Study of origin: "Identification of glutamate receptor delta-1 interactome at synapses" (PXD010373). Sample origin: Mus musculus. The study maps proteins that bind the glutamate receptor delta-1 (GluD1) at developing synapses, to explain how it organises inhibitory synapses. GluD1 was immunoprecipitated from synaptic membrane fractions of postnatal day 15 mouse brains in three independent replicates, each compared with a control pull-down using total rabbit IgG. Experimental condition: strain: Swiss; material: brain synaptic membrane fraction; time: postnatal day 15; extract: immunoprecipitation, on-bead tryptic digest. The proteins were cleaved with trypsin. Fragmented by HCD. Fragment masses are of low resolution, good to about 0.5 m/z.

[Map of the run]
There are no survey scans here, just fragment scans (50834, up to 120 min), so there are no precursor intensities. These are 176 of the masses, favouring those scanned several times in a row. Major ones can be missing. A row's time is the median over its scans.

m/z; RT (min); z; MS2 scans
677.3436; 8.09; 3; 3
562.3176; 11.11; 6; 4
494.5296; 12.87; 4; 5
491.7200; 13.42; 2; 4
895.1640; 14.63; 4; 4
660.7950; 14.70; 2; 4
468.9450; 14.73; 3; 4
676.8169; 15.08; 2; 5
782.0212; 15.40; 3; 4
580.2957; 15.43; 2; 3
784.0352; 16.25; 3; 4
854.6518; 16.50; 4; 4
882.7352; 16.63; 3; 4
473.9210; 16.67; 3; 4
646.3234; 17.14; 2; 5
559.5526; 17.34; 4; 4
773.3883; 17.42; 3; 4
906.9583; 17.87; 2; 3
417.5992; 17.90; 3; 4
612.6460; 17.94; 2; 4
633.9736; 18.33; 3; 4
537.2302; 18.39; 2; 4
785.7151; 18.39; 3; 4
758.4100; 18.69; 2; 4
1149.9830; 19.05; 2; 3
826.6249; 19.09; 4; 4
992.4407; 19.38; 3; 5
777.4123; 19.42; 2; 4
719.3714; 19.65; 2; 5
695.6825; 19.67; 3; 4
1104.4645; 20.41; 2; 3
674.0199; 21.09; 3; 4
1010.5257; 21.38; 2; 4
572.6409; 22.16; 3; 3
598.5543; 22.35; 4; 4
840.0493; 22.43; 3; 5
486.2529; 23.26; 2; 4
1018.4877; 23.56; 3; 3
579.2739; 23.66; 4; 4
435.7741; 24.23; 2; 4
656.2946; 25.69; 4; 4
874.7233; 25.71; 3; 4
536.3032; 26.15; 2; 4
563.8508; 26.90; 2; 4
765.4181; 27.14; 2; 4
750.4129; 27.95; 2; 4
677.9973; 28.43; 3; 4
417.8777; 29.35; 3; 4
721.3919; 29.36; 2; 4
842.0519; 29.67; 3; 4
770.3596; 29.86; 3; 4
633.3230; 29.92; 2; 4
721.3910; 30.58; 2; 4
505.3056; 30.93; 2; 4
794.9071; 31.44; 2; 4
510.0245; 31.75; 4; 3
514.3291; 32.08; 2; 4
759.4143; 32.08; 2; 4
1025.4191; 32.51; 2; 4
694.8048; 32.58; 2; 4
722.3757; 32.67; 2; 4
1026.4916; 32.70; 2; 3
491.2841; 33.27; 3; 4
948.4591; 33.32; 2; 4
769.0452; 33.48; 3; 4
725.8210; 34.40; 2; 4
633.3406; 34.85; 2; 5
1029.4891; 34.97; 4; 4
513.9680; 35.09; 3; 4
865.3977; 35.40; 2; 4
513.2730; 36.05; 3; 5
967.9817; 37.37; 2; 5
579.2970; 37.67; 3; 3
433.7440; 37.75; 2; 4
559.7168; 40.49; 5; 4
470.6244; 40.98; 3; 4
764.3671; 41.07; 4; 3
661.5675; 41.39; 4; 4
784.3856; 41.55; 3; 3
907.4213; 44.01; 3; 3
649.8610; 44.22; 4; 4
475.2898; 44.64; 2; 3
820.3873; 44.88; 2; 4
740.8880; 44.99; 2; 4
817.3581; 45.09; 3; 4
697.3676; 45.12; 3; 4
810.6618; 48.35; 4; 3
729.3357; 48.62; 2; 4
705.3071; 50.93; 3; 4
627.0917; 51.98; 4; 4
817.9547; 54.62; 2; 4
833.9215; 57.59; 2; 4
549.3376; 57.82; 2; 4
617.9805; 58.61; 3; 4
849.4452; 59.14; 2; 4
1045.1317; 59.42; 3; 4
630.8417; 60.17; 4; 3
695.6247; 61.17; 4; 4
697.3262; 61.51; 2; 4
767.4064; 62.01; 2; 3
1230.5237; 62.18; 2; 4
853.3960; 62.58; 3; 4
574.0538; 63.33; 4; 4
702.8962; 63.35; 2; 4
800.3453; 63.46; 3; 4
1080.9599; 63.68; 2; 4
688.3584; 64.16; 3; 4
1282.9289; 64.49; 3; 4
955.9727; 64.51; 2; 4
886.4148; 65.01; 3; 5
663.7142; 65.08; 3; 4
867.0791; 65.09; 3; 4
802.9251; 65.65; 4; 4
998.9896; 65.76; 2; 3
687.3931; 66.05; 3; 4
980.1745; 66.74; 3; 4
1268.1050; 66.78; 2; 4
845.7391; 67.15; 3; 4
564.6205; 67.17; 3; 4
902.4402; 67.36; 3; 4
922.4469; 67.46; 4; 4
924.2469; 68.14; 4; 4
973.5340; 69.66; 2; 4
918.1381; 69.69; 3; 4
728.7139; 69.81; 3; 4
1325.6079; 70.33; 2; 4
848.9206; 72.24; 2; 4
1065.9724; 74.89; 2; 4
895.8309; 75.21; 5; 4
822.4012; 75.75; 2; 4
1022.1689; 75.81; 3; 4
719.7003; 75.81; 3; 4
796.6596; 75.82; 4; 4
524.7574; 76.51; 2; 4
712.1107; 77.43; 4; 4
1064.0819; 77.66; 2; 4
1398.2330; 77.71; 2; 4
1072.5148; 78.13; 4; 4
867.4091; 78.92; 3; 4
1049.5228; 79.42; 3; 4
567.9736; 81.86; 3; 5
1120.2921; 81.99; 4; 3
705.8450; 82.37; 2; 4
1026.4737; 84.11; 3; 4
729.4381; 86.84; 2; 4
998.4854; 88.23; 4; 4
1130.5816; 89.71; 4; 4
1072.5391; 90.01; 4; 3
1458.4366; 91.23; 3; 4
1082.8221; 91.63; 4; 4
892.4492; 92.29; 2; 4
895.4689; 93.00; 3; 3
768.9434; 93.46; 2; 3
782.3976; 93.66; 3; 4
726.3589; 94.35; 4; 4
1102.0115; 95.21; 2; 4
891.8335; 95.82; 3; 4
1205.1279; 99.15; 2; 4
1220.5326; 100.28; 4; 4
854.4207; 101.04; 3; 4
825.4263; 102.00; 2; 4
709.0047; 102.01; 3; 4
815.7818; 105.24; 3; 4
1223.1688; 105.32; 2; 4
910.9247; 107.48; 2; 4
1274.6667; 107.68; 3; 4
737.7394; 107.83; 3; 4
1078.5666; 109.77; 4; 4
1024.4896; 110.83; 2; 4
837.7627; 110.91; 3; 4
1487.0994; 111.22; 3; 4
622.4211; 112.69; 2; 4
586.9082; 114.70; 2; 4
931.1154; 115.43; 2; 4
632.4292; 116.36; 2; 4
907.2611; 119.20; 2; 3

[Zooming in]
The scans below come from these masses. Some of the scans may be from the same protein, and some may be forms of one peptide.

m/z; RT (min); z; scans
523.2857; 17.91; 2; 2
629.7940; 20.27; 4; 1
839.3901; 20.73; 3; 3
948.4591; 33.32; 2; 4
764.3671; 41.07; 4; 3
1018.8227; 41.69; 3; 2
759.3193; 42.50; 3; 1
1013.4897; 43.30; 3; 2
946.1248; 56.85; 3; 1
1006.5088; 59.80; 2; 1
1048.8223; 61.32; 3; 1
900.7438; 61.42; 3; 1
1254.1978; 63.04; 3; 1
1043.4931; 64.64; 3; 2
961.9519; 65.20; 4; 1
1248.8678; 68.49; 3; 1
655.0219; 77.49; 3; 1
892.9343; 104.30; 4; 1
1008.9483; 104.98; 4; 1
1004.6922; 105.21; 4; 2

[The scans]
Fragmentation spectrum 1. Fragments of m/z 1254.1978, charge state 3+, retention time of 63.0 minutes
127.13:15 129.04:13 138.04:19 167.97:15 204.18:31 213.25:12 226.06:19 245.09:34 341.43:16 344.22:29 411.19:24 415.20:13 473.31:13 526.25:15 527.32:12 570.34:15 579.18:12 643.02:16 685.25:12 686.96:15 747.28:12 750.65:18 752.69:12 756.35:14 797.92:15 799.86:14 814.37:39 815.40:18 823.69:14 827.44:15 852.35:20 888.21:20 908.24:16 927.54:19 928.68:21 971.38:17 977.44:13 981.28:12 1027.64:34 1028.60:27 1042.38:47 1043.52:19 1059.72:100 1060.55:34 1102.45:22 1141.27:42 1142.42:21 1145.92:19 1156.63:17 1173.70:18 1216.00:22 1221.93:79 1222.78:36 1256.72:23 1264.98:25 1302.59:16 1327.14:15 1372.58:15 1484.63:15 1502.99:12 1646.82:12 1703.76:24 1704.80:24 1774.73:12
Ranked matches:
1. GPQQDSDSDDGEALGGNPM[Oxidation]VAGFQDDVDIEDQTHGK [99%]
Ion assignments:
127.13	a2
129.04	y1-H2O
204.18	y2
411.19	b4
526.25	b5
570.34	y5
685.25	y6
814.37	y7
852.35	y15++
927.54	y8
1042.38	y9
1043.52	y9 iso1
1059.72	y19++
1102.45	b11
1173.70	y22++
1256.72	y11 or y24-H2O++
1302.59	b13
1646.82	y14
1703.76	y15
1704.80	y15 iso1
1774.73	y16

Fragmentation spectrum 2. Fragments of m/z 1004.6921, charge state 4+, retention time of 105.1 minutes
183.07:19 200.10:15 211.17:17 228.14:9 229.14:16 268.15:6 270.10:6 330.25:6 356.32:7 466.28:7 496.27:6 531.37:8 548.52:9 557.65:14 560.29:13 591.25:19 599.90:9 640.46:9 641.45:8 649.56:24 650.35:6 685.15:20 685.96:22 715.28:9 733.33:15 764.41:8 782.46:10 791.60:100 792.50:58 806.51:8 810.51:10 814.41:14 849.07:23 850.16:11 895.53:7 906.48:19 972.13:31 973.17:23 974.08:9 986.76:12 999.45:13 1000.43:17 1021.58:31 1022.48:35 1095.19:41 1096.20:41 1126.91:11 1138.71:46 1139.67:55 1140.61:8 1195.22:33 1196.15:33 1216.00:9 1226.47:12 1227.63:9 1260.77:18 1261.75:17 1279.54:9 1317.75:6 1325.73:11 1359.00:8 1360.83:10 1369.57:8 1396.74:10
Ranked matches:
1. QVSSESDPEGPIAAQMLSFVMDDPDFESDESDTQRR [90%]
Ion assignments:
200.10	a2
211.17	b2-NH3
228.14	b2
531.37	b5
560.29	y4
715.28	b7-H2O
733.33	b7
791.60	y13++
849.07	y14++
906.48	y15++
972.13	y16++
999.45	b10-NH3
1000.43	precursor-H2O++++
1021.58	y17++
1095.19	y18++
1138.71	y19++
1195.22	y20++
1226.47	b12
1227.63	b12 iso1
1260.77	y21++
1279.54	b13-H2O
1369.57	y11

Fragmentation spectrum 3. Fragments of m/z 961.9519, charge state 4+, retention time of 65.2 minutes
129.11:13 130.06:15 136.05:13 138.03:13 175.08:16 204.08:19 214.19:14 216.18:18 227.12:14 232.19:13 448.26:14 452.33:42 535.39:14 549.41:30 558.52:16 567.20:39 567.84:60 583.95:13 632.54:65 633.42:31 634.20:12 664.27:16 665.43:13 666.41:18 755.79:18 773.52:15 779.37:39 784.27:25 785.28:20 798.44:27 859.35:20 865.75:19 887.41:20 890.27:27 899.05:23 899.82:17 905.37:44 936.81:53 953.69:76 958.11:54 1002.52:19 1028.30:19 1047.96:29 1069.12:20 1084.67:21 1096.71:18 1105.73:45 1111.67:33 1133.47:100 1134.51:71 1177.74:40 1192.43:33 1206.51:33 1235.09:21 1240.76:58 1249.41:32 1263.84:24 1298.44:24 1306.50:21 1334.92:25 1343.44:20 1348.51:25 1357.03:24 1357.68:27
Ranked matches:
1. QLGLTRDPFPDVVRLEEQDSGGSNTPEQDDTSEGR [99%]
Ion assignments:
175.08	y1
214.19	a2 or y2-H2O
232.19	y2
448.26	y4
549.41	y5
664.27	y6
779.37	y7
1047.96	b18++
1111.67	y30+++
1133.47	y10
1134.51	y10 iso1
1240.76	b11
1249.41	b23++
1306.50	b24++
1348.51	y12
1357.03	b25++

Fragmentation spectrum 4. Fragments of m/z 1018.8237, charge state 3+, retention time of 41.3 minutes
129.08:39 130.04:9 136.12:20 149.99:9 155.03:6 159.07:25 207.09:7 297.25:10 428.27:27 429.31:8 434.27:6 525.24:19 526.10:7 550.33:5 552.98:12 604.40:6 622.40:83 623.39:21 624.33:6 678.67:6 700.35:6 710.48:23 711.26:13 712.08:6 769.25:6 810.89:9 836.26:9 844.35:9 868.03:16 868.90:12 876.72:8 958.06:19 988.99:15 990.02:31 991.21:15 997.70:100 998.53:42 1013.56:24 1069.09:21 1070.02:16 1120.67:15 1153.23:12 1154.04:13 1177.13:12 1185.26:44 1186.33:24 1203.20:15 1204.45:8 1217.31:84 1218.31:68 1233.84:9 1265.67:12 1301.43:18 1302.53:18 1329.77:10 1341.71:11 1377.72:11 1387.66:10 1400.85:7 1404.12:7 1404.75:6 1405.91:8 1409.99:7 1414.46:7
Ranked matches:
1. M[Oxidation]GRFPVREDLSDVTDEDTGPAQPPPPSK [90%]
Ion assignments:
129.08	y1-H2O
428.27	y4
429.31	y4 iso1
525.24	y5
526.10	y5 iso1
552.98	b9++
604.40	y6-H2O
622.40	y6
623.39	y6 iso1
710.48	b12++
810.89	b14++
868.03	b15++
876.72	b24+++
990.02	b17++
1069.09	b19++
1153.23	b21++
1217.31	b22++
1265.67	b23++
1302.53	y13-H2O

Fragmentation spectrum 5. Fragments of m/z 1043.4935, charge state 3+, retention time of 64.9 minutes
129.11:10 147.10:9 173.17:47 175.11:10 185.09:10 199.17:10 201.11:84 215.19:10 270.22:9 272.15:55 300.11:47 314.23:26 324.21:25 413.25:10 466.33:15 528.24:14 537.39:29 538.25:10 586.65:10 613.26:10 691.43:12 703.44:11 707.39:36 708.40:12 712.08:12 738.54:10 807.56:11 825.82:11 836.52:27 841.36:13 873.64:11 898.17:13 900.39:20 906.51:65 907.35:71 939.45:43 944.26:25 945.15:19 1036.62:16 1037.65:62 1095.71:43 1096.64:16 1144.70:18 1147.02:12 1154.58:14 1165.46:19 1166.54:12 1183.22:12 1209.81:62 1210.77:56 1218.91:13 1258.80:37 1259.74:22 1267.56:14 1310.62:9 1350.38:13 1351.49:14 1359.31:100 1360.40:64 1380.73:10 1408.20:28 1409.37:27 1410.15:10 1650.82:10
Ranked matches:
1. SLLPSDPMPSKNISLS[Phospho]SEEEAEGLAGHPR [40%]
2. SLLPSDPMPSKNIS[Phospho]LSSEEEAEGLAGHPR [30%]
3. SLLPSDPMPSKNISLSS[Phospho]EEEAEGLAGHPR [25%]
Ion assignments, assuming the first:
173.17	a2
175.11	y1
201.11	b2
272.15	y2
314.23	b3
466.33	y4
537.39	y5
538.25	y5 iso1
613.26	b6
707.39	y7
708.40	y7 iso1
825.82	y16-H3PO4++ or b16-H3PO4++
836.52	y8
841.36	b8
907.35	y9
939.45	y26+++ or y18-H3PO4++
1036.62	y10
1037.65	precursor-H2O+++
1095.71	y21-H3PO4++ or y20++
1144.70	y21++
1147.02	b21++
1165.46	y11
1166.54	y11 iso1
1209.81	y23-H3PO4++ or y22++
1258.80	y23++
1267.56	b12
1310.62	y25-H3PO4++
1359.31	y26-H3PO4++ or y25++
1380.73	b13
1408.20	y26++
1650.82	y16-H3PO4

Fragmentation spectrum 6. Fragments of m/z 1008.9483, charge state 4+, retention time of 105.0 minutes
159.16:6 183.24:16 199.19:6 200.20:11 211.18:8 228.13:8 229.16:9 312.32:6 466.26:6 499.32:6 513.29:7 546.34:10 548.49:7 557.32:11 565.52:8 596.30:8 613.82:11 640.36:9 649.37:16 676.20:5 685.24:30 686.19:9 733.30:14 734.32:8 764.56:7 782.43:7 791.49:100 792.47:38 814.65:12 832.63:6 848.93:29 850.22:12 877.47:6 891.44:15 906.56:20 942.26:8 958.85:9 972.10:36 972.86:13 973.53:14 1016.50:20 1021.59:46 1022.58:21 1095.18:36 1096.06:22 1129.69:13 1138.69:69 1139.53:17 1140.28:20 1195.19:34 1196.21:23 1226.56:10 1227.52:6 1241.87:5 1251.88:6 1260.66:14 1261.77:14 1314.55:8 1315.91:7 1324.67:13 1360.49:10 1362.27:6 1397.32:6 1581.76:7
Ranked matches:
1. QVSSESDPEGPIAAQM[Oxidation]LSFVMDDPDFESDESDTQRR picked at isotope +1 [90%]
Ion assignments:
200.20	a2
211.18	b2-NH3
228.13	b2
513.29	b5-H2O
557.32	b11++
613.82	b12++
649.37	b13++
685.24	y11++ or b14++
733.30	b7
734.32	b7 iso1
791.49	y13++
848.93	y14++
891.44	y7
906.56	y15++ or y23-H2O+++
942.26	b9-NH3
972.10	y16++
1016.50	b10
1021.59	y17++
1095.18	y18++
1129.69	y19-H2O++
1138.69	y19++
1195.19	y20++
1226.56	b12
1227.52	b12 iso1
1581.76	y13

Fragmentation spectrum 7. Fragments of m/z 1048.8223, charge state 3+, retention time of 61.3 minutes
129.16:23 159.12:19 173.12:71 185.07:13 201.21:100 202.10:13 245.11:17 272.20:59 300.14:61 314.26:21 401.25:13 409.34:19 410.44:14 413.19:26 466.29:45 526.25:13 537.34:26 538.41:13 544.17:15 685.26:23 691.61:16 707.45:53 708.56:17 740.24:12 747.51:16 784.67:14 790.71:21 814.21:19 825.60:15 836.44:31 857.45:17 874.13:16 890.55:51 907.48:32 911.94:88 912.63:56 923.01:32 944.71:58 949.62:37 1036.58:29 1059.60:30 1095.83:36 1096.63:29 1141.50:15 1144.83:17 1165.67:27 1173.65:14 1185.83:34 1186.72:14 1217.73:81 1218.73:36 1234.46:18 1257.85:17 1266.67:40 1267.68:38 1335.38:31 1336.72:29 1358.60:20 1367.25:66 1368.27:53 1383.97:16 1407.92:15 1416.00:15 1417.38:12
Ranked matches:
1. SLLPSDPM[Oxidation]PSKNIS[Phospho]LSSEEEAEGLAGHPR [35%]
2. SLLPSDPM[Oxidation]PSKNISLS[Phospho]SEEEAEGLAGHPR [30%]
3. SLLPSDPM[Oxidation]PSKNISLSS[Phospho]EEEAEGLAGHPR [20%]
4. SLLPSDPM[Oxidation]PS[Phospho]KNISLSSEEEAEGLAGHPR [5%]
Ion assignments, assuming the first:
173.12	a2
201.21	b2
272.20	y2
314.26	b3
409.34	y3
466.29	y4
537.34	y5
691.61	y13++
707.45	y7
708.56	y7 iso1
836.44	y8
857.45	b8
907.48	y9
944.71	y26+++
1036.58	y10
1095.83	y20++ or y21-H3PO4++
1144.83	y21++
1165.67	y11
1217.73	y23-H3PO4++ or y22++
1257.85	y23-H2O++
1266.67	y23++
1358.60	y25-H2O++
1416.00	y26++

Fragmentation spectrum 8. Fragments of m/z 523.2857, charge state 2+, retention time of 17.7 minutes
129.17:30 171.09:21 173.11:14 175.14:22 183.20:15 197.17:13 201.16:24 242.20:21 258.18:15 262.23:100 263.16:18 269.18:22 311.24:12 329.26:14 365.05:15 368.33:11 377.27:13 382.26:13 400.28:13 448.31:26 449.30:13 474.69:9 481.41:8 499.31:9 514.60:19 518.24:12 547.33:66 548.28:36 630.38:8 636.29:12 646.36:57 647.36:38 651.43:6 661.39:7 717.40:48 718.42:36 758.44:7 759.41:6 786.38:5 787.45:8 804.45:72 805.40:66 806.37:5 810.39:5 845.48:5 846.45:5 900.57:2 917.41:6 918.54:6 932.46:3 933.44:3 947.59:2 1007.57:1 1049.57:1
Ranked matches:
1. QLSDADKLR [70%]
2. QLSADDKLR [30%]
Ion assignments, assuming the first:
175.14	y1
242.20	b2
311.24	b3-H2O
329.26	b3
514.60	precursor-H2O++
630.38	b6
717.40	y6
758.44	b7
786.38	y7-H2O
787.45	y7-NH3
804.45	y7
900.57	y8-NH3
917.41	y8

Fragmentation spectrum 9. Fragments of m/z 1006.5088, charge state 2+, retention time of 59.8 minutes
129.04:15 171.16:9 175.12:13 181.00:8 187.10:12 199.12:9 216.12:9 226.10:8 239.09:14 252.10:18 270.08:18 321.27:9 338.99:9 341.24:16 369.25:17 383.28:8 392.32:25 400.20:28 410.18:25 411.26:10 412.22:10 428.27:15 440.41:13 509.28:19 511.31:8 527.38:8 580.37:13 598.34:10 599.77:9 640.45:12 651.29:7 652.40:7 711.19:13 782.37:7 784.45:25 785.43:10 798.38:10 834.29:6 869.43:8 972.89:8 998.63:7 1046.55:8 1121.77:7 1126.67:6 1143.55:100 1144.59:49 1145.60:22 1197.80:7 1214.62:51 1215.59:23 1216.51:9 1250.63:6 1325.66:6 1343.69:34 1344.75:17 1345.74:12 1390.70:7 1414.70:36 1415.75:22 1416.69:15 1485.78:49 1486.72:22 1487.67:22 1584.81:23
Ranked matches:
1. SAPTAVAAEAPFDAAELPQR [99%]
Ion assignments:
175.12	y1
239.09	b3-NH3
383.28	y3-NH3
400.20	y3
410.18	b5-H2O
411.26	b5-H2O iso1
428.27	b5
509.28	b6-H2O
527.38	b6
580.37	b7-H2O
598.34	b7
651.29	b8-H2O
784.45	y7
785.43	y7 iso1
798.38	b9
869.43	b10
1046.55	y9
1126.67	y10-NH3
1143.55	y10
1144.59	y10 iso1
1197.80	y11-NH3
1214.62	y11
1215.59	y11 iso1
1325.66	y12-H2O
1343.69	y12
1344.75	y12 iso1
1414.70	y13
1415.75	y13 iso1
1485.78	y14
1486.72	y14 iso1
1584.81	y15

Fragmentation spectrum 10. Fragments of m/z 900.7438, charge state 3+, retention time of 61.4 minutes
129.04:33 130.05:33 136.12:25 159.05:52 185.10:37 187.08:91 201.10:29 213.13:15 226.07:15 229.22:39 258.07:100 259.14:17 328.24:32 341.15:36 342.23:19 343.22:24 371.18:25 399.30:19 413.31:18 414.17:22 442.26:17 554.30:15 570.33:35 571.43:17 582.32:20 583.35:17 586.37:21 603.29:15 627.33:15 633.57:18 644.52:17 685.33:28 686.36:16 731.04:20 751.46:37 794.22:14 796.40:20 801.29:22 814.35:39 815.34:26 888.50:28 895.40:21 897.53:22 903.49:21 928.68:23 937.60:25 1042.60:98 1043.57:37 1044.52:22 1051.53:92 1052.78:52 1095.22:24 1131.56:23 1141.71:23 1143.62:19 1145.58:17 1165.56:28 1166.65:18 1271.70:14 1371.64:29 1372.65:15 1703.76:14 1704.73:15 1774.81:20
Against scan 1, the neutral mass is about 1060.36 Da lighter. Shared peaks include that scan's y5, y6, y7, y9, y15 and y16.
Ranked matches:
1. GEALGGNPMVAGFQDDVDIEDQTHGK [99%]
Ion assignments:
129.04	y1-H2O
159.05	a2
187.08	b2
258.07	b3
341.15	y3
343.22	a4 or y6++
371.18	b4
414.17	b9++
442.26	y4
570.33	y5
571.43	y5 iso1
582.32	b7-NH3
685.33	y6
686.36	y6 iso1
796.40	y7-H2O
814.35	y7
815.34	y7 iso1
928.68	y17-H2O++
937.60	y17++
1042.60	y9
1043.57	y9 iso1
1051.53	y19++
1165.56	y22++
1371.64	y12
1372.65	y12 iso1
1703.76	y15
1704.73	y15 iso1
1774.81	y16

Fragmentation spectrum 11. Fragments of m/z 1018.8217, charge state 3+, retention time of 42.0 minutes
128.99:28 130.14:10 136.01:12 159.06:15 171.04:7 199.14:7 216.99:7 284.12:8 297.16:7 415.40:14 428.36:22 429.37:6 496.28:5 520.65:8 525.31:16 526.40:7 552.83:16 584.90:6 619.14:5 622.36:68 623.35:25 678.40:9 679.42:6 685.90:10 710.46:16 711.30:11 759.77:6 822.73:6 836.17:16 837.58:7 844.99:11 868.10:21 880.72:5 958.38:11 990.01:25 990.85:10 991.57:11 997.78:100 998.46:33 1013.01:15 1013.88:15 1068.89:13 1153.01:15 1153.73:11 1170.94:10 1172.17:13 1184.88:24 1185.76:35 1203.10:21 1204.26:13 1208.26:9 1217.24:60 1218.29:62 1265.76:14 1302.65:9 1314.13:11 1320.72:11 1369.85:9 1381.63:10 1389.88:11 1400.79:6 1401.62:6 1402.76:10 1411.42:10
Same precursor as scan 4. The peaks in common include that scan's b17++, b19++, b21++, b22++, b23++, y4, y5 and y6.
Ranked matches:
1. M[Oxidation]GRFPVREDLSDVTDEDTGPAQPPPPSK [90%]
Ion assignments:
216.99	y2-NH3
428.36	y4
429.37	y4 iso1
525.31	y5
526.40	y5 iso1
552.83	b9++
622.36	y6
623.35	y6 iso1
710.46	b12++
868.10	b15++
990.01	b17++
1013.01	precursor-H2O+++
1068.89	b19++
1153.01	b21++
1208.26	b22-H2O++
1217.24	b22++
1265.76	b23++
1302.65	y13-H2O
1314.13	b24++
1320.72	y13
1411.42	b26++

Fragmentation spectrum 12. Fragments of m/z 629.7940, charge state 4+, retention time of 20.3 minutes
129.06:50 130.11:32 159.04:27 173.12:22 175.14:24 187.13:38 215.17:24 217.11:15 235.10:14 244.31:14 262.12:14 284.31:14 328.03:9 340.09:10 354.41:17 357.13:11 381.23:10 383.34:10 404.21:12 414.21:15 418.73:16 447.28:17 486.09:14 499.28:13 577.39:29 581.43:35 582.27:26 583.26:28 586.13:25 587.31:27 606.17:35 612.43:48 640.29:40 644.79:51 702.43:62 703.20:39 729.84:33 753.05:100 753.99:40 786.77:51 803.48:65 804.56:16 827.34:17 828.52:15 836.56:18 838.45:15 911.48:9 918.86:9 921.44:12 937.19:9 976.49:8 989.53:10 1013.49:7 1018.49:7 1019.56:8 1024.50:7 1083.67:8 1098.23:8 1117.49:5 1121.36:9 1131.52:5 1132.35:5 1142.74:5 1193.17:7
Ranked matches:
1. GTPPWSDGLTTDDSERPQEGKDK [99%]
Ion assignments:
129.06	y1-H2O
262.12	y2
447.28	y4
644.79	y11++
702.43	y12++
753.05	y13++
786.77	y21+++
803.48	y14++
911.48	b9
989.53	y18++
1131.52	y20++

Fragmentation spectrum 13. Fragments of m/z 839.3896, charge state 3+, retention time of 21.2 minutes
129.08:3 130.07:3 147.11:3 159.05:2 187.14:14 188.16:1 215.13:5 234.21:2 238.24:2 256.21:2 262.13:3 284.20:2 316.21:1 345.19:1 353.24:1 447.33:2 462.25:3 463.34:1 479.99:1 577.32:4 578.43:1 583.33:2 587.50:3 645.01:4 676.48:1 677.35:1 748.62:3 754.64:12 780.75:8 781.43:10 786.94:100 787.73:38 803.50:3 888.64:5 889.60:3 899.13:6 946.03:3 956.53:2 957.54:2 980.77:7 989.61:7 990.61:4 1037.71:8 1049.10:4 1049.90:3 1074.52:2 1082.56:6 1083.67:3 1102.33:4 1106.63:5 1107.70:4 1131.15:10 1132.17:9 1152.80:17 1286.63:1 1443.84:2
The same neutral mass as scan 12, in a different charge state. The peaks in common include that scan's y2, y4, y11++, y14++, y18++, y20++ and y21+++.
Ranked matches:
1. GTPPWSDGLTTDDSERPQEGKDK [99%]
Ion assignments:
129.08	y1-H2O
147.11	y1
256.21	b3
262.13	y2
353.24	b4
447.33	y4
587.50	y10++
645.01	y11++
754.64	y20+++
786.94	y21+++
803.50	y14++
888.64	y16++
946.03	y17++
989.61	y18++
1082.56	y19++
1131.15	y20++

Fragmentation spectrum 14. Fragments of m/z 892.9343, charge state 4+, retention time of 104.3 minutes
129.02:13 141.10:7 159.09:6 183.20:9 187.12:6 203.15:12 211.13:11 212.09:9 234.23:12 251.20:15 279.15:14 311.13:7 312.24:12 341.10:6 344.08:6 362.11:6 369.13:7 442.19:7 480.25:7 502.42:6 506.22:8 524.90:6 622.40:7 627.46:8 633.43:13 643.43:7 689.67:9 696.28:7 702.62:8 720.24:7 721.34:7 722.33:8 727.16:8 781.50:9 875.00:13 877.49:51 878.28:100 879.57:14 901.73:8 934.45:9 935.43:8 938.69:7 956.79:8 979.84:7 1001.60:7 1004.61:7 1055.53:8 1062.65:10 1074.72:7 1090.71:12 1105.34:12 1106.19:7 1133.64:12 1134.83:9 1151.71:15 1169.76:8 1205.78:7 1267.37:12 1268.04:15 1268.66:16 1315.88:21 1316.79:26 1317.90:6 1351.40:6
Ranked matches:
1. FMVQTIFAPPNISDMEAVWKEAKPDELMDSK picked at isotope +1 [35%]
2. FMVQTIFAPPN[Deamidated]ISDMEAVWKEAKPDELMDSK [15%]
3. something unlisted [50%]
Ion assignments, assuming the first:
159.09	immonium W
234.23	y2
251.20	a2
279.15	b2
480.25	y4
506.22	b4
722.33	y6
781.50	b14++
877.49	y23+++
934.45	y8
1062.65	y9
1105.34	y19++
1133.64	y10
1134.83	y10 iso1
1267.37	y22++
1315.88	y23++
1351.40	y24++

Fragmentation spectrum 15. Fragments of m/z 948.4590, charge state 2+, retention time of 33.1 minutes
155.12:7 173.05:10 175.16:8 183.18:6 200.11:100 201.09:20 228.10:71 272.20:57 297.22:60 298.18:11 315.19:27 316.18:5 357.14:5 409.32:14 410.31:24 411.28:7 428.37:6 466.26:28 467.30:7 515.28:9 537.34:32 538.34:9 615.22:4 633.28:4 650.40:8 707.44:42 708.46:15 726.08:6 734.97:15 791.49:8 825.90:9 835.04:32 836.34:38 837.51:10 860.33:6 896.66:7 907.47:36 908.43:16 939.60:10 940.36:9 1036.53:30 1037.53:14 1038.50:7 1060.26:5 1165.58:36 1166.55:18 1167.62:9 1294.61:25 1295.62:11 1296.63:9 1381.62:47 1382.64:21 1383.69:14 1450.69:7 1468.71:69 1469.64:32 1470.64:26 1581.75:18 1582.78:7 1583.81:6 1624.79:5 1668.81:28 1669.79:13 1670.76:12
Ranked matches:
1. NISLSSEEEAEGLAGHPR [99%]
Ion assignments:
175.16	y1
200.11	a2
228.10	b2
272.20	y2
297.22	b3-H2O
315.19	b3
409.32	y3
410.31	b4-H2O
428.37	b4
466.26	y4
467.30	y4 iso1
515.28	b5
537.34	y5
538.34	y5 iso1
633.28	y6-NH3
650.40	y6
707.44	y7
708.46	y7 iso1
726.08	y14-H2O++
734.97	y14++
791.49	y15++
825.90	y16-H2O++
835.04	y16++
836.34	y8
837.51	y8 iso1
860.33	b8
907.47	y9
908.43	y9 iso1
939.60	precursor-H2O++
1036.53	y10
1037.53	y10 iso1
1165.58	y11
1166.55	y11 iso1
1294.61	y12
1295.62	y12 iso1
1381.62	y13
1382.64	y13 iso1
1450.69	y14-H2O
1468.71	y14
1469.64	y14 iso1
1581.75	y15
1582.78	y15 iso1
1624.79	b16
1668.81	y16
1669.79	y16 iso1

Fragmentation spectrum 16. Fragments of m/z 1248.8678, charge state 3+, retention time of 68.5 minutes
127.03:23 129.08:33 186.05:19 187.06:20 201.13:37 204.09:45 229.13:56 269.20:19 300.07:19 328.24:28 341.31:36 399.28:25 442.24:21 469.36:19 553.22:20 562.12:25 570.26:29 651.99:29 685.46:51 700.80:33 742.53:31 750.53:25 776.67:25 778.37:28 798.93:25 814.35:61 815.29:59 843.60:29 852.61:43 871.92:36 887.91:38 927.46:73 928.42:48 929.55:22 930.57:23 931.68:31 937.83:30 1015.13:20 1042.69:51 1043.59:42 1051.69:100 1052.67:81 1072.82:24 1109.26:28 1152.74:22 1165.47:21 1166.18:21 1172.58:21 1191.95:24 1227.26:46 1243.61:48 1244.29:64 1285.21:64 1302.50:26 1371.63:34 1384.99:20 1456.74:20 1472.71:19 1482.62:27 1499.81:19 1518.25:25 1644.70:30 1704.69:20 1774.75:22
Relative to scan 1, the neutral mass is about 15.99 Da lighter. Shared peaks include that scan's y2, y5, y6, y7, y8, y9, y15++ and y16. Moved by the same mass, divided by the ion's charge: scan 1's y19++ to 1051.69, y22++ to 1165.47.
Ranked matches:
1. GPQQDSDSDDGEALGGNPMVAGFQDDVDIEDQTHGK [99%]
Ion assignments:
127.03	a2
129.08	y1-H2O
186.05	y2-H2O
187.06	y2-NH3
204.09	y2
341.31	y3
442.24	y4
553.22	y5-NH3
570.26	y5
651.99	b13++
685.46	y6
750.53	y13++
814.35	y7
852.61	y15++
887.91	y16++
927.46	y8
928.42	y8 iso1
930.57	b9
937.83	y17++
1042.69	y9
1043.59	y9 iso1
1051.69	y19++
1165.47	y22++
1302.50	b13 or b26++
1371.63	y12
1456.74	y28-H2O++
1472.71	b15
1482.62	y13-NH3
1499.81	y13
1774.75	y16

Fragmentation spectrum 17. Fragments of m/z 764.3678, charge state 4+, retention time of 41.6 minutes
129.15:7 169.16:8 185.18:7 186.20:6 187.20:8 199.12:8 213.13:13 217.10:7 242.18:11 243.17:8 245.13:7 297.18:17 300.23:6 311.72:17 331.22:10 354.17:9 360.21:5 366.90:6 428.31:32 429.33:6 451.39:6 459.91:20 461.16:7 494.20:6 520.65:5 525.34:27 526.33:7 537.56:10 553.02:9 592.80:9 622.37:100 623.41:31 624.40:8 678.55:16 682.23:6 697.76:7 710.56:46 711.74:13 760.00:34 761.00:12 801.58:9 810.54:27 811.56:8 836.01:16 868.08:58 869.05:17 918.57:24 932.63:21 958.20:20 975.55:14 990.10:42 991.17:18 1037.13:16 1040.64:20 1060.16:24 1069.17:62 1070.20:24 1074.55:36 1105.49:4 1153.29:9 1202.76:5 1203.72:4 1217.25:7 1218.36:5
Same neutral mass as scan 11, at another charge and at about the same time. The peaks in common include that scan's b12++, b15++, b17++, b19++, b21++, y4, y5 and y6.
Ranked matches:
1. M[Oxidation]GRFPVREDLSDVTDEDTGPAQPPPPSK [99%]
Ion assignments:
129.15	y1-H2O
187.20	b2-H2O
217.10	y2-NH3
311.72	y6++
331.22	y3
428.31	y4
429.33	y4 iso1
459.91	y9++
525.34	y5
526.33	y5 iso1
553.02	b9++
622.37	y6
623.41	y6 iso1
710.56	b12++
801.58	b14-H2O++
810.54	b14++
868.08	b15++
918.57	y9
932.63	b16++
975.55	y10
990.10	b17++
1040.64	b18++
1060.16	b19-H2O++
1069.17	b19++
1153.29	b21++

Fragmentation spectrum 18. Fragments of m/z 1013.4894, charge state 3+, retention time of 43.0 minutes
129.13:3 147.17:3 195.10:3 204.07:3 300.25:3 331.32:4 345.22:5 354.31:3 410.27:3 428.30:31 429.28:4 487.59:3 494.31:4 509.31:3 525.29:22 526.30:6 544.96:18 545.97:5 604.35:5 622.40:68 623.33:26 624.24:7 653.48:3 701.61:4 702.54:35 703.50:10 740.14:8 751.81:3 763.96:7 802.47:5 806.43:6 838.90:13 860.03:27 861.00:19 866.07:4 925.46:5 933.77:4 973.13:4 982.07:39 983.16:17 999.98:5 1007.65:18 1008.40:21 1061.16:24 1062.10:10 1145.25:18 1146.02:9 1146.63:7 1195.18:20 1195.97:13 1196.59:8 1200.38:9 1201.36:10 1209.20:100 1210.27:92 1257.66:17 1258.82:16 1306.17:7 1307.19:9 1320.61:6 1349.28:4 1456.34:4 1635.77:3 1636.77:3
Compared with scan 17, this peptide measures about 16.00 Da lighter. Shared peaks include scan 17's y3, y4, y5 and y6. Moved by the same mass, divided by the ion's charge: scan 17's b9++ to 544.96, b12++ to 702.54, b14++ to 802.47, b15++ to 860.03, b17++ to 982.07.
Ranked matches:
1. MGRFPVREDLSDVTDEDTGPAQPPPPSK [99%]
Ion assignments:
129.13	y1-H2O
147.17	y1
331.32	y3
345.22	b3
410.27	y4-H2O
428.30	y4
429.28	y4 iso1
525.29	y5
526.30	y5 iso1
544.96	b9++
604.35	y6-H2O
622.40	y6
623.33	y6 iso1
702.54	b12++
751.81	b13++
802.47	b14++
838.90	b23+++
860.03	b15++
973.13	b17-H2O++
982.07	b17++
1007.65	precursor-H2O+++
1061.16	b19++
1145.25	b21++
1209.20	b22++
1257.66	b23++
1306.17	b24++
1320.61	y13
1635.77	y16
1636.77	y16 iso1

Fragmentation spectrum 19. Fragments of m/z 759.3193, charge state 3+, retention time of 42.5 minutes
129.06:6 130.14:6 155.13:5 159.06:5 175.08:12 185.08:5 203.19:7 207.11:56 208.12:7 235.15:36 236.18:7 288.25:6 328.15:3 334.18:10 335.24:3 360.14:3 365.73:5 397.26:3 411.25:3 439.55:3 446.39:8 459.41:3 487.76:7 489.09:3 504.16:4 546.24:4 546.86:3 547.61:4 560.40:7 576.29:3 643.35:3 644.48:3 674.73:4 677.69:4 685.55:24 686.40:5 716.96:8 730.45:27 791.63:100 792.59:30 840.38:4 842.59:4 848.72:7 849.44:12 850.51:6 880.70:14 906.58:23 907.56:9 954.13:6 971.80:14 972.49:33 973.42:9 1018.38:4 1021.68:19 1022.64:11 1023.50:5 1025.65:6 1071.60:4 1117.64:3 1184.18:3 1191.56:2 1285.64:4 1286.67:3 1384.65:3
Relative to scan 2, the neutral mass is about 1739.80 Da lighter. Recurring here: that scan's y4, y13++, y15++, y16++ and y17++.
Ranked matches:
1. SFVMDDPDFESDESDTQRR [99%]
Ion assignments:
175.08	y1
207.11	a2
235.15	b2
334.18	b3
446.39	y7++
459.41	y3
547.61	y9++
560.40	y4
685.55	y11++
730.45	y18+++
791.63	y13++
906.58	y15++
971.80	y16++
1021.68	y17++

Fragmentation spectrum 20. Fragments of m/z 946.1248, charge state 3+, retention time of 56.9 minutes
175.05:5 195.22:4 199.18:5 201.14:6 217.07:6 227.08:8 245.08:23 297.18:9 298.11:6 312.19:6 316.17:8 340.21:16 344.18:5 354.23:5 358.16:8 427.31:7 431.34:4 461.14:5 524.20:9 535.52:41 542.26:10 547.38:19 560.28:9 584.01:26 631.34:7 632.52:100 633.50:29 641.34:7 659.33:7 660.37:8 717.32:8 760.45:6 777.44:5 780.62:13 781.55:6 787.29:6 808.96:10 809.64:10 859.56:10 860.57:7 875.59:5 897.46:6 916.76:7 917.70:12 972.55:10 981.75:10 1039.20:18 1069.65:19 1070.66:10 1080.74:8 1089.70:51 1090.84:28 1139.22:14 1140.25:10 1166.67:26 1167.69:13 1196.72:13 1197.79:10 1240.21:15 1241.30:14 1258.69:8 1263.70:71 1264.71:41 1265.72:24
Ranked matches:
1. EDLSDVTDEDTGPAQPPPPSKLPGAFR [99%]
Ion assignments:
175.05	y1
217.07	a2
227.08	b2-H2O
245.08	b2
340.21	b3-H2O
358.16	b3
535.52	y10++
542.26	b5-H2O
547.38	y5
560.28	b5
584.01	y11++
631.34	a6
632.52	y12++
641.34	b6-H2O
659.33	b6
660.37	y6
760.45	b7
780.62	y15++
787.29	b15++
808.96	y16++
859.56	y17++
875.59	y8
972.55	y9
981.75	y19++ or b19++
1039.20	y20++
1069.65	y10
1070.66	y10 iso1
1089.70	y21++
1139.22	y22++
1166.67	y11
1167.69	y11 iso1
1196.72	y23++
1240.21	y24++
1263.70	y12
1264.71	y12 iso1

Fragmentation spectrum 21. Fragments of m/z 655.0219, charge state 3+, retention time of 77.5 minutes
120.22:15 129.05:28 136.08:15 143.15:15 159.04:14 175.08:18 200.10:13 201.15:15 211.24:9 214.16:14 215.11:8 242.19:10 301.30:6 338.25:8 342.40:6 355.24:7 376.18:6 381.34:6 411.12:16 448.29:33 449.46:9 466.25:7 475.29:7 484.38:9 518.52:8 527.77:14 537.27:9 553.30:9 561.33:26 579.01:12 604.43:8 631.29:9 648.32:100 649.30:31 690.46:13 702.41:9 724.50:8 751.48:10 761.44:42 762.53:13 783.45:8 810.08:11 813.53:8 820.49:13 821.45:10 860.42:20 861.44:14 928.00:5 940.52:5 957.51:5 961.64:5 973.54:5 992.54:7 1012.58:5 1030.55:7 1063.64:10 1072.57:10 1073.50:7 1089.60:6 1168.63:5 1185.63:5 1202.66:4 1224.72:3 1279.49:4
Ranked matches:
1. QLLEKEFSNLISLGTDR [99%]
Ion assignments:
120.22	immonium F
175.08	y1
214.16	a2
242.19	b2
338.25	b3-NH3
355.24	b3
381.34	y7++
448.29	y4
449.46	y4 iso1
466.25	b4-H2O
484.38	b4
537.27	y14+++ or b9-NH3++
561.33	y5
631.29	y6-NH3
648.32	y6
649.30	y6 iso1
724.50	b6-NH3
761.44	y7
762.53	y7 iso1
957.51	b8-H2O
1072.57	b9-NH3
1073.50	b9-NH3 iso1
1089.60	b9
1185.63	b10-NH3
1202.66	b10

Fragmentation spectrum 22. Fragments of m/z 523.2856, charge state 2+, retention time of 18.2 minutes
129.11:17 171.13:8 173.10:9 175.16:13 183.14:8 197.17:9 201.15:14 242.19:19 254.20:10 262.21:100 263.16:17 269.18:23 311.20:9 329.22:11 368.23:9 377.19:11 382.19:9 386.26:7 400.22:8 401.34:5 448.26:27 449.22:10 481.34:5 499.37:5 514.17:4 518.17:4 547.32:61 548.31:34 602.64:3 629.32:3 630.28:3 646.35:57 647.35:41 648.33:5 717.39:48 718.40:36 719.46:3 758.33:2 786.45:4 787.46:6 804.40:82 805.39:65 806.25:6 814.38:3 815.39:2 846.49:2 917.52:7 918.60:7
Ranked matches:
1. QLSADDKLR [45%]
2. QLSDADKLR [25%]
3. something unlisted [30%]
Ion assignments, assuming the first:
175.16	y1
242.19	b2
311.20	b3-H2O
329.22	b3
382.19	b4-H2O
400.22	b4
629.32	y5-NH3
630.28	b6
646.35	y5
717.39	y6
758.33	b7
786.45	y7-H2O
787.46	y7-NH3
804.40	y7
917.52	y8

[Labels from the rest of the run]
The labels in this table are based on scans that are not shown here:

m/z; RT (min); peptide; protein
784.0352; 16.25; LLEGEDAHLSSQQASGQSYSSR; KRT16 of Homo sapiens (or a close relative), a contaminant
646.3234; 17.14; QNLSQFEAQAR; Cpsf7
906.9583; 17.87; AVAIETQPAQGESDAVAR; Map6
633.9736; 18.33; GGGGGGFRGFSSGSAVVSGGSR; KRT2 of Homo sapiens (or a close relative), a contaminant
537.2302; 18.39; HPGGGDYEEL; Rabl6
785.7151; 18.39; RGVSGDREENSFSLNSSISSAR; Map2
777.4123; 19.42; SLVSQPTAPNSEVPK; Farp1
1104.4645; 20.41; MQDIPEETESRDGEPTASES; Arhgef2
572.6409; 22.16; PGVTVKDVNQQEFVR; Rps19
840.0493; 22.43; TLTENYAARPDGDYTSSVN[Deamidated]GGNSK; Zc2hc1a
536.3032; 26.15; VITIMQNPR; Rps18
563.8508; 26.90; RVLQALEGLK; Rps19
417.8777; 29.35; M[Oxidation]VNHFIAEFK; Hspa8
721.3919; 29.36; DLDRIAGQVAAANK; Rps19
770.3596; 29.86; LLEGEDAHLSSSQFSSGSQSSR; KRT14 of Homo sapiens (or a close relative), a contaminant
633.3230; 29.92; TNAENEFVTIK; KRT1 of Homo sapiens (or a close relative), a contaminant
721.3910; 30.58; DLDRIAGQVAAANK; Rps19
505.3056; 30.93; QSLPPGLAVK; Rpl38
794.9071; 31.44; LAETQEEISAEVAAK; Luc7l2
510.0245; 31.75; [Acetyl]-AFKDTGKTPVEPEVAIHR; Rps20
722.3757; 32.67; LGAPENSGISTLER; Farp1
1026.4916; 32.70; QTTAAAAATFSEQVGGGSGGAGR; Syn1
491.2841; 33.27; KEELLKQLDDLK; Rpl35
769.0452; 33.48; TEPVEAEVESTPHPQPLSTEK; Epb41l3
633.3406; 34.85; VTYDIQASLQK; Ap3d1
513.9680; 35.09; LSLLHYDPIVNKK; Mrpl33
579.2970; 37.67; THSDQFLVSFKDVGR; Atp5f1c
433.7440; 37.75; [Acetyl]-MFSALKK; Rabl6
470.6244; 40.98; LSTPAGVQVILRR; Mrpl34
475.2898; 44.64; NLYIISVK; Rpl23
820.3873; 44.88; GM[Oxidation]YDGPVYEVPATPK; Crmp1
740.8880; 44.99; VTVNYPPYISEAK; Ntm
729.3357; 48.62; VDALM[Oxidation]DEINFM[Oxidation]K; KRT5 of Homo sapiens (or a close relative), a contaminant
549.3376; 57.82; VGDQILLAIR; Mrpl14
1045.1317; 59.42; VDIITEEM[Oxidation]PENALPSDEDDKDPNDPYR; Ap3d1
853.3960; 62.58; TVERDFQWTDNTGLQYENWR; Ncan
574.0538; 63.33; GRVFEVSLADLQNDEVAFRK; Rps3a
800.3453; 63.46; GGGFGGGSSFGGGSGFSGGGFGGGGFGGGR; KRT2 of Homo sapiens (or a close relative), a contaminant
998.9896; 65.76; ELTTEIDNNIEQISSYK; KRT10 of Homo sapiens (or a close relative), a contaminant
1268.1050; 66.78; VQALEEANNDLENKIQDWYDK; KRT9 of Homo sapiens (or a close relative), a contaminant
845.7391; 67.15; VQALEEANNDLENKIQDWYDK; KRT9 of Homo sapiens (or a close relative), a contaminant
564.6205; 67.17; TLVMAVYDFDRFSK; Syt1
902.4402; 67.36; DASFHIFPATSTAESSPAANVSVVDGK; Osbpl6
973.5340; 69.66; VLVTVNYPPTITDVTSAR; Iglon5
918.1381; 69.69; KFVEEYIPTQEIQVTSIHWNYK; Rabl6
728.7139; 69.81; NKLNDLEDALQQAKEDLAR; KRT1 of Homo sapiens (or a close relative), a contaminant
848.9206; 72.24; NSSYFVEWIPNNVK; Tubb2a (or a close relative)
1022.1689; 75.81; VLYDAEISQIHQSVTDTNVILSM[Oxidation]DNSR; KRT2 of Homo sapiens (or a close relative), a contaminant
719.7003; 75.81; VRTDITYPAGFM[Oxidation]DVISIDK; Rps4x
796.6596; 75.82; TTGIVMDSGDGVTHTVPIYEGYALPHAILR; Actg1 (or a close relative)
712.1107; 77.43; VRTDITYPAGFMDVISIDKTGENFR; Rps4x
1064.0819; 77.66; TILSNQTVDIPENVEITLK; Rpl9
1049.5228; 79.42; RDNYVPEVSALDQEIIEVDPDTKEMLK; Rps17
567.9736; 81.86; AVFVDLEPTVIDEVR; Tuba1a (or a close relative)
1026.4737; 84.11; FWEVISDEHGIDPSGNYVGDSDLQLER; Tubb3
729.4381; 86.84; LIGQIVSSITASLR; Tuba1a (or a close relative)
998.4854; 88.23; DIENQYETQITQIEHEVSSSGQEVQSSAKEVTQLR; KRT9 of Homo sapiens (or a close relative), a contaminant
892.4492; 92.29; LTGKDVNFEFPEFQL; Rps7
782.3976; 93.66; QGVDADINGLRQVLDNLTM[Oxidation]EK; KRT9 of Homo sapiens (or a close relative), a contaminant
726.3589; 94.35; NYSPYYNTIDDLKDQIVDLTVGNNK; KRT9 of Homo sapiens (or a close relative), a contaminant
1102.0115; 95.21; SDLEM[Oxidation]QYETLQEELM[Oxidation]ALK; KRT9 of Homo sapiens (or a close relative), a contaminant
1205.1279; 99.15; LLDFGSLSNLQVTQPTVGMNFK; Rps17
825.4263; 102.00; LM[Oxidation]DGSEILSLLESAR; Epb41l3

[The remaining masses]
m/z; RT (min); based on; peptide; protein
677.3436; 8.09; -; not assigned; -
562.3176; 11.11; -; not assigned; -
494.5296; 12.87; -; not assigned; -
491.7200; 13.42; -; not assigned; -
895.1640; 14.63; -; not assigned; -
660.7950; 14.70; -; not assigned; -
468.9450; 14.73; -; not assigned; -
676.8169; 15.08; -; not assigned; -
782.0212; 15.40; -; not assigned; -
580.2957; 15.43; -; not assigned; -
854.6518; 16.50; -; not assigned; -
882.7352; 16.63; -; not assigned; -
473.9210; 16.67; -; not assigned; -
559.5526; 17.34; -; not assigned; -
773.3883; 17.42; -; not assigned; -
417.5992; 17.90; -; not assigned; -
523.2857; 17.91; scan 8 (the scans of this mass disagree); QLSDADKLR (uncertain); Tiam1, if the peptide is right
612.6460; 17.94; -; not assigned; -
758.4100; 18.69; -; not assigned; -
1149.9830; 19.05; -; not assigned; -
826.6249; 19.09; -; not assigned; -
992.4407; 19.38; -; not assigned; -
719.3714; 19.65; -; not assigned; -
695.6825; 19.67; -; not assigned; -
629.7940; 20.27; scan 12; GTPPWSDGLTTDDSERPQEGKDK; Rabl6
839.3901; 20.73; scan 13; GTPPWSDGLTTDDSERPQEGKDK; Rabl6
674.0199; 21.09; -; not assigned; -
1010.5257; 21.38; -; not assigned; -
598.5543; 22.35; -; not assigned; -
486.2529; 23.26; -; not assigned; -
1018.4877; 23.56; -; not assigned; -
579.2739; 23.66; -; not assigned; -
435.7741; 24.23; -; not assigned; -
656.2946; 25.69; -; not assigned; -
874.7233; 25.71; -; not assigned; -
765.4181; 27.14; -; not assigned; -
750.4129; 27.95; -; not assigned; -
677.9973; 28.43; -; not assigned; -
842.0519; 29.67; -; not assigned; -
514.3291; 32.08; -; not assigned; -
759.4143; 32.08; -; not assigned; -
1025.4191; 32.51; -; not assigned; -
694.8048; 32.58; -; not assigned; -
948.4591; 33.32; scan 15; NISLSSEEEAEGLAGHPR; Rabl6
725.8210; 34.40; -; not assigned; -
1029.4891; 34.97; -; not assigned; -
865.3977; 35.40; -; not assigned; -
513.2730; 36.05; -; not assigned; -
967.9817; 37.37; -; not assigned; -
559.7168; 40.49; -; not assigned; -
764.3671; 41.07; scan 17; M[Oxidation]GRFPVREDLSDVTDEDTGPAQPPPPSK; Rabl6
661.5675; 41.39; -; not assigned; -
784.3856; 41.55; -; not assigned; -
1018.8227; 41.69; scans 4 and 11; M[Oxidation]GRFPVREDLSDVTDEDTGPAQPPPPSK; Rabl6
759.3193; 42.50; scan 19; SFVMDDPDFESDESDTQRR; Rabl6
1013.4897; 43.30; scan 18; MGRFPVREDLSDVTDEDTGPAQPPPPSK; Rabl6
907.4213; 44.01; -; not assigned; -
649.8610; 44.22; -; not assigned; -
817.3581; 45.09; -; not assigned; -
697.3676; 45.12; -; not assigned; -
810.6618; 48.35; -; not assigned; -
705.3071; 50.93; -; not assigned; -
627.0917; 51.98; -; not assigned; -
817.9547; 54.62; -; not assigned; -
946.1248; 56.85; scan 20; EDLSDVTDEDTGPAQPPPPSKLPGAFR; Rabl6
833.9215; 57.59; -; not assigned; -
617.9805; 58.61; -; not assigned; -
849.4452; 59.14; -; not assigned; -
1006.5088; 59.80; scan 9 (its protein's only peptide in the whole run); SAPTAVAAEAPFDAAELPQR; Uncharacterized protein (A0ABJ3HNW5) (rests on one peptide)
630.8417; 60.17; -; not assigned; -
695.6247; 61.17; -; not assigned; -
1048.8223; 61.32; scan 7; SLLPSDPM[Oxidation]PSKNIS[Phospho]LSSEEEAEGLAGHPR (site uncertain); Rabl6
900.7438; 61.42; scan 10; GEALGGNPMVAGFQDDVDIEDQTHGK; Rabl6
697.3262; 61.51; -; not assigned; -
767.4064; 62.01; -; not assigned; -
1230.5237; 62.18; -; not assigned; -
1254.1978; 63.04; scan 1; GPQQDSDSDDGEALGGNPM[Oxidation]VAGFQDDVDIEDQTHGK; Rabl6
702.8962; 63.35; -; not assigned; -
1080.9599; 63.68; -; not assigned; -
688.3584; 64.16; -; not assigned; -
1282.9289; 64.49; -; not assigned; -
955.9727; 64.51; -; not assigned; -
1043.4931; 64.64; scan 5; SLLPSDPMPSKNISLS[Phospho]SEEEAEGLAGHPR (site uncertain); Rabl6
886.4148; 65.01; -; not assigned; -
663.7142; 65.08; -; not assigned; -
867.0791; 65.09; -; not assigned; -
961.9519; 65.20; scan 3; QLGLTRDPFPDVVRLEEQDSGGSNTPEQDDTSEGR; Mast1
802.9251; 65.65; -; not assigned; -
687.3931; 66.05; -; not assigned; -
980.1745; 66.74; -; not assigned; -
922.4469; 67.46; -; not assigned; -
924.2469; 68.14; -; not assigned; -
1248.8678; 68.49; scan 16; GPQQDSDSDDGEALGGNPMVAGFQDDVDIEDQTHGK; Rabl6
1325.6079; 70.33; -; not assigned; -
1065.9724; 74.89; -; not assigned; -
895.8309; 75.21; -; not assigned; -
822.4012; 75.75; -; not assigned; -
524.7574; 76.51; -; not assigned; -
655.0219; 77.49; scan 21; QLLEKEFSNLISLGTDR; Ppfia3
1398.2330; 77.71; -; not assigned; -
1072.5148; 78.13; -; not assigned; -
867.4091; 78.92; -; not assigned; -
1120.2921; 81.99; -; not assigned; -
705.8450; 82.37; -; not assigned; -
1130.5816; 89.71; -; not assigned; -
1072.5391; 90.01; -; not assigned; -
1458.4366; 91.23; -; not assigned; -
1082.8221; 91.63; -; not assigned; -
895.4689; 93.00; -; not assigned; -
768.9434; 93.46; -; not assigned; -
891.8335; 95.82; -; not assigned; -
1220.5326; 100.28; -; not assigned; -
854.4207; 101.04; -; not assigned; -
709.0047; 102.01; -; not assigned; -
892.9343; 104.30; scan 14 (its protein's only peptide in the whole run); FMVQTIFAPPNISDMEAVWKEAKPDELMDSK picked at isotope +1 (only a guess); Vapa, if the peptide is right (rests on one peptide)
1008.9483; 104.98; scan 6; QVSSESDPEGPIAAQM[Oxidation]LSFVMDDPDFESDESDTQRR picked at isotope +1; Rabl6
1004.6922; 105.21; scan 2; QVSSESDPEGPIAAQMLSFVMDDPDFESDESDTQRR; Rabl6
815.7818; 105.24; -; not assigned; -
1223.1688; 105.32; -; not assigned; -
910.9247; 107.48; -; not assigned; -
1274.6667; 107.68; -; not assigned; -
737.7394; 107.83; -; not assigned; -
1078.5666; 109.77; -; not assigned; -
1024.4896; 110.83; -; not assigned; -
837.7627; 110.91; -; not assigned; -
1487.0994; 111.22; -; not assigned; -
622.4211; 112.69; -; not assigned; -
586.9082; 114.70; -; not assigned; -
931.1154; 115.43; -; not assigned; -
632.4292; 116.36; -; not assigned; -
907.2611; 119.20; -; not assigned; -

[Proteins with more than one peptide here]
- Scans 1, 2, 4, 5, 6, 7, 10, 11, 12, 13, 15, 16, 17, 18, 19 and 20: 9 peptides of Rab-like protein 6 (Rabl6, Q5U3K5). These scans cover residues 431-495 and 525-617 of its 725 residues.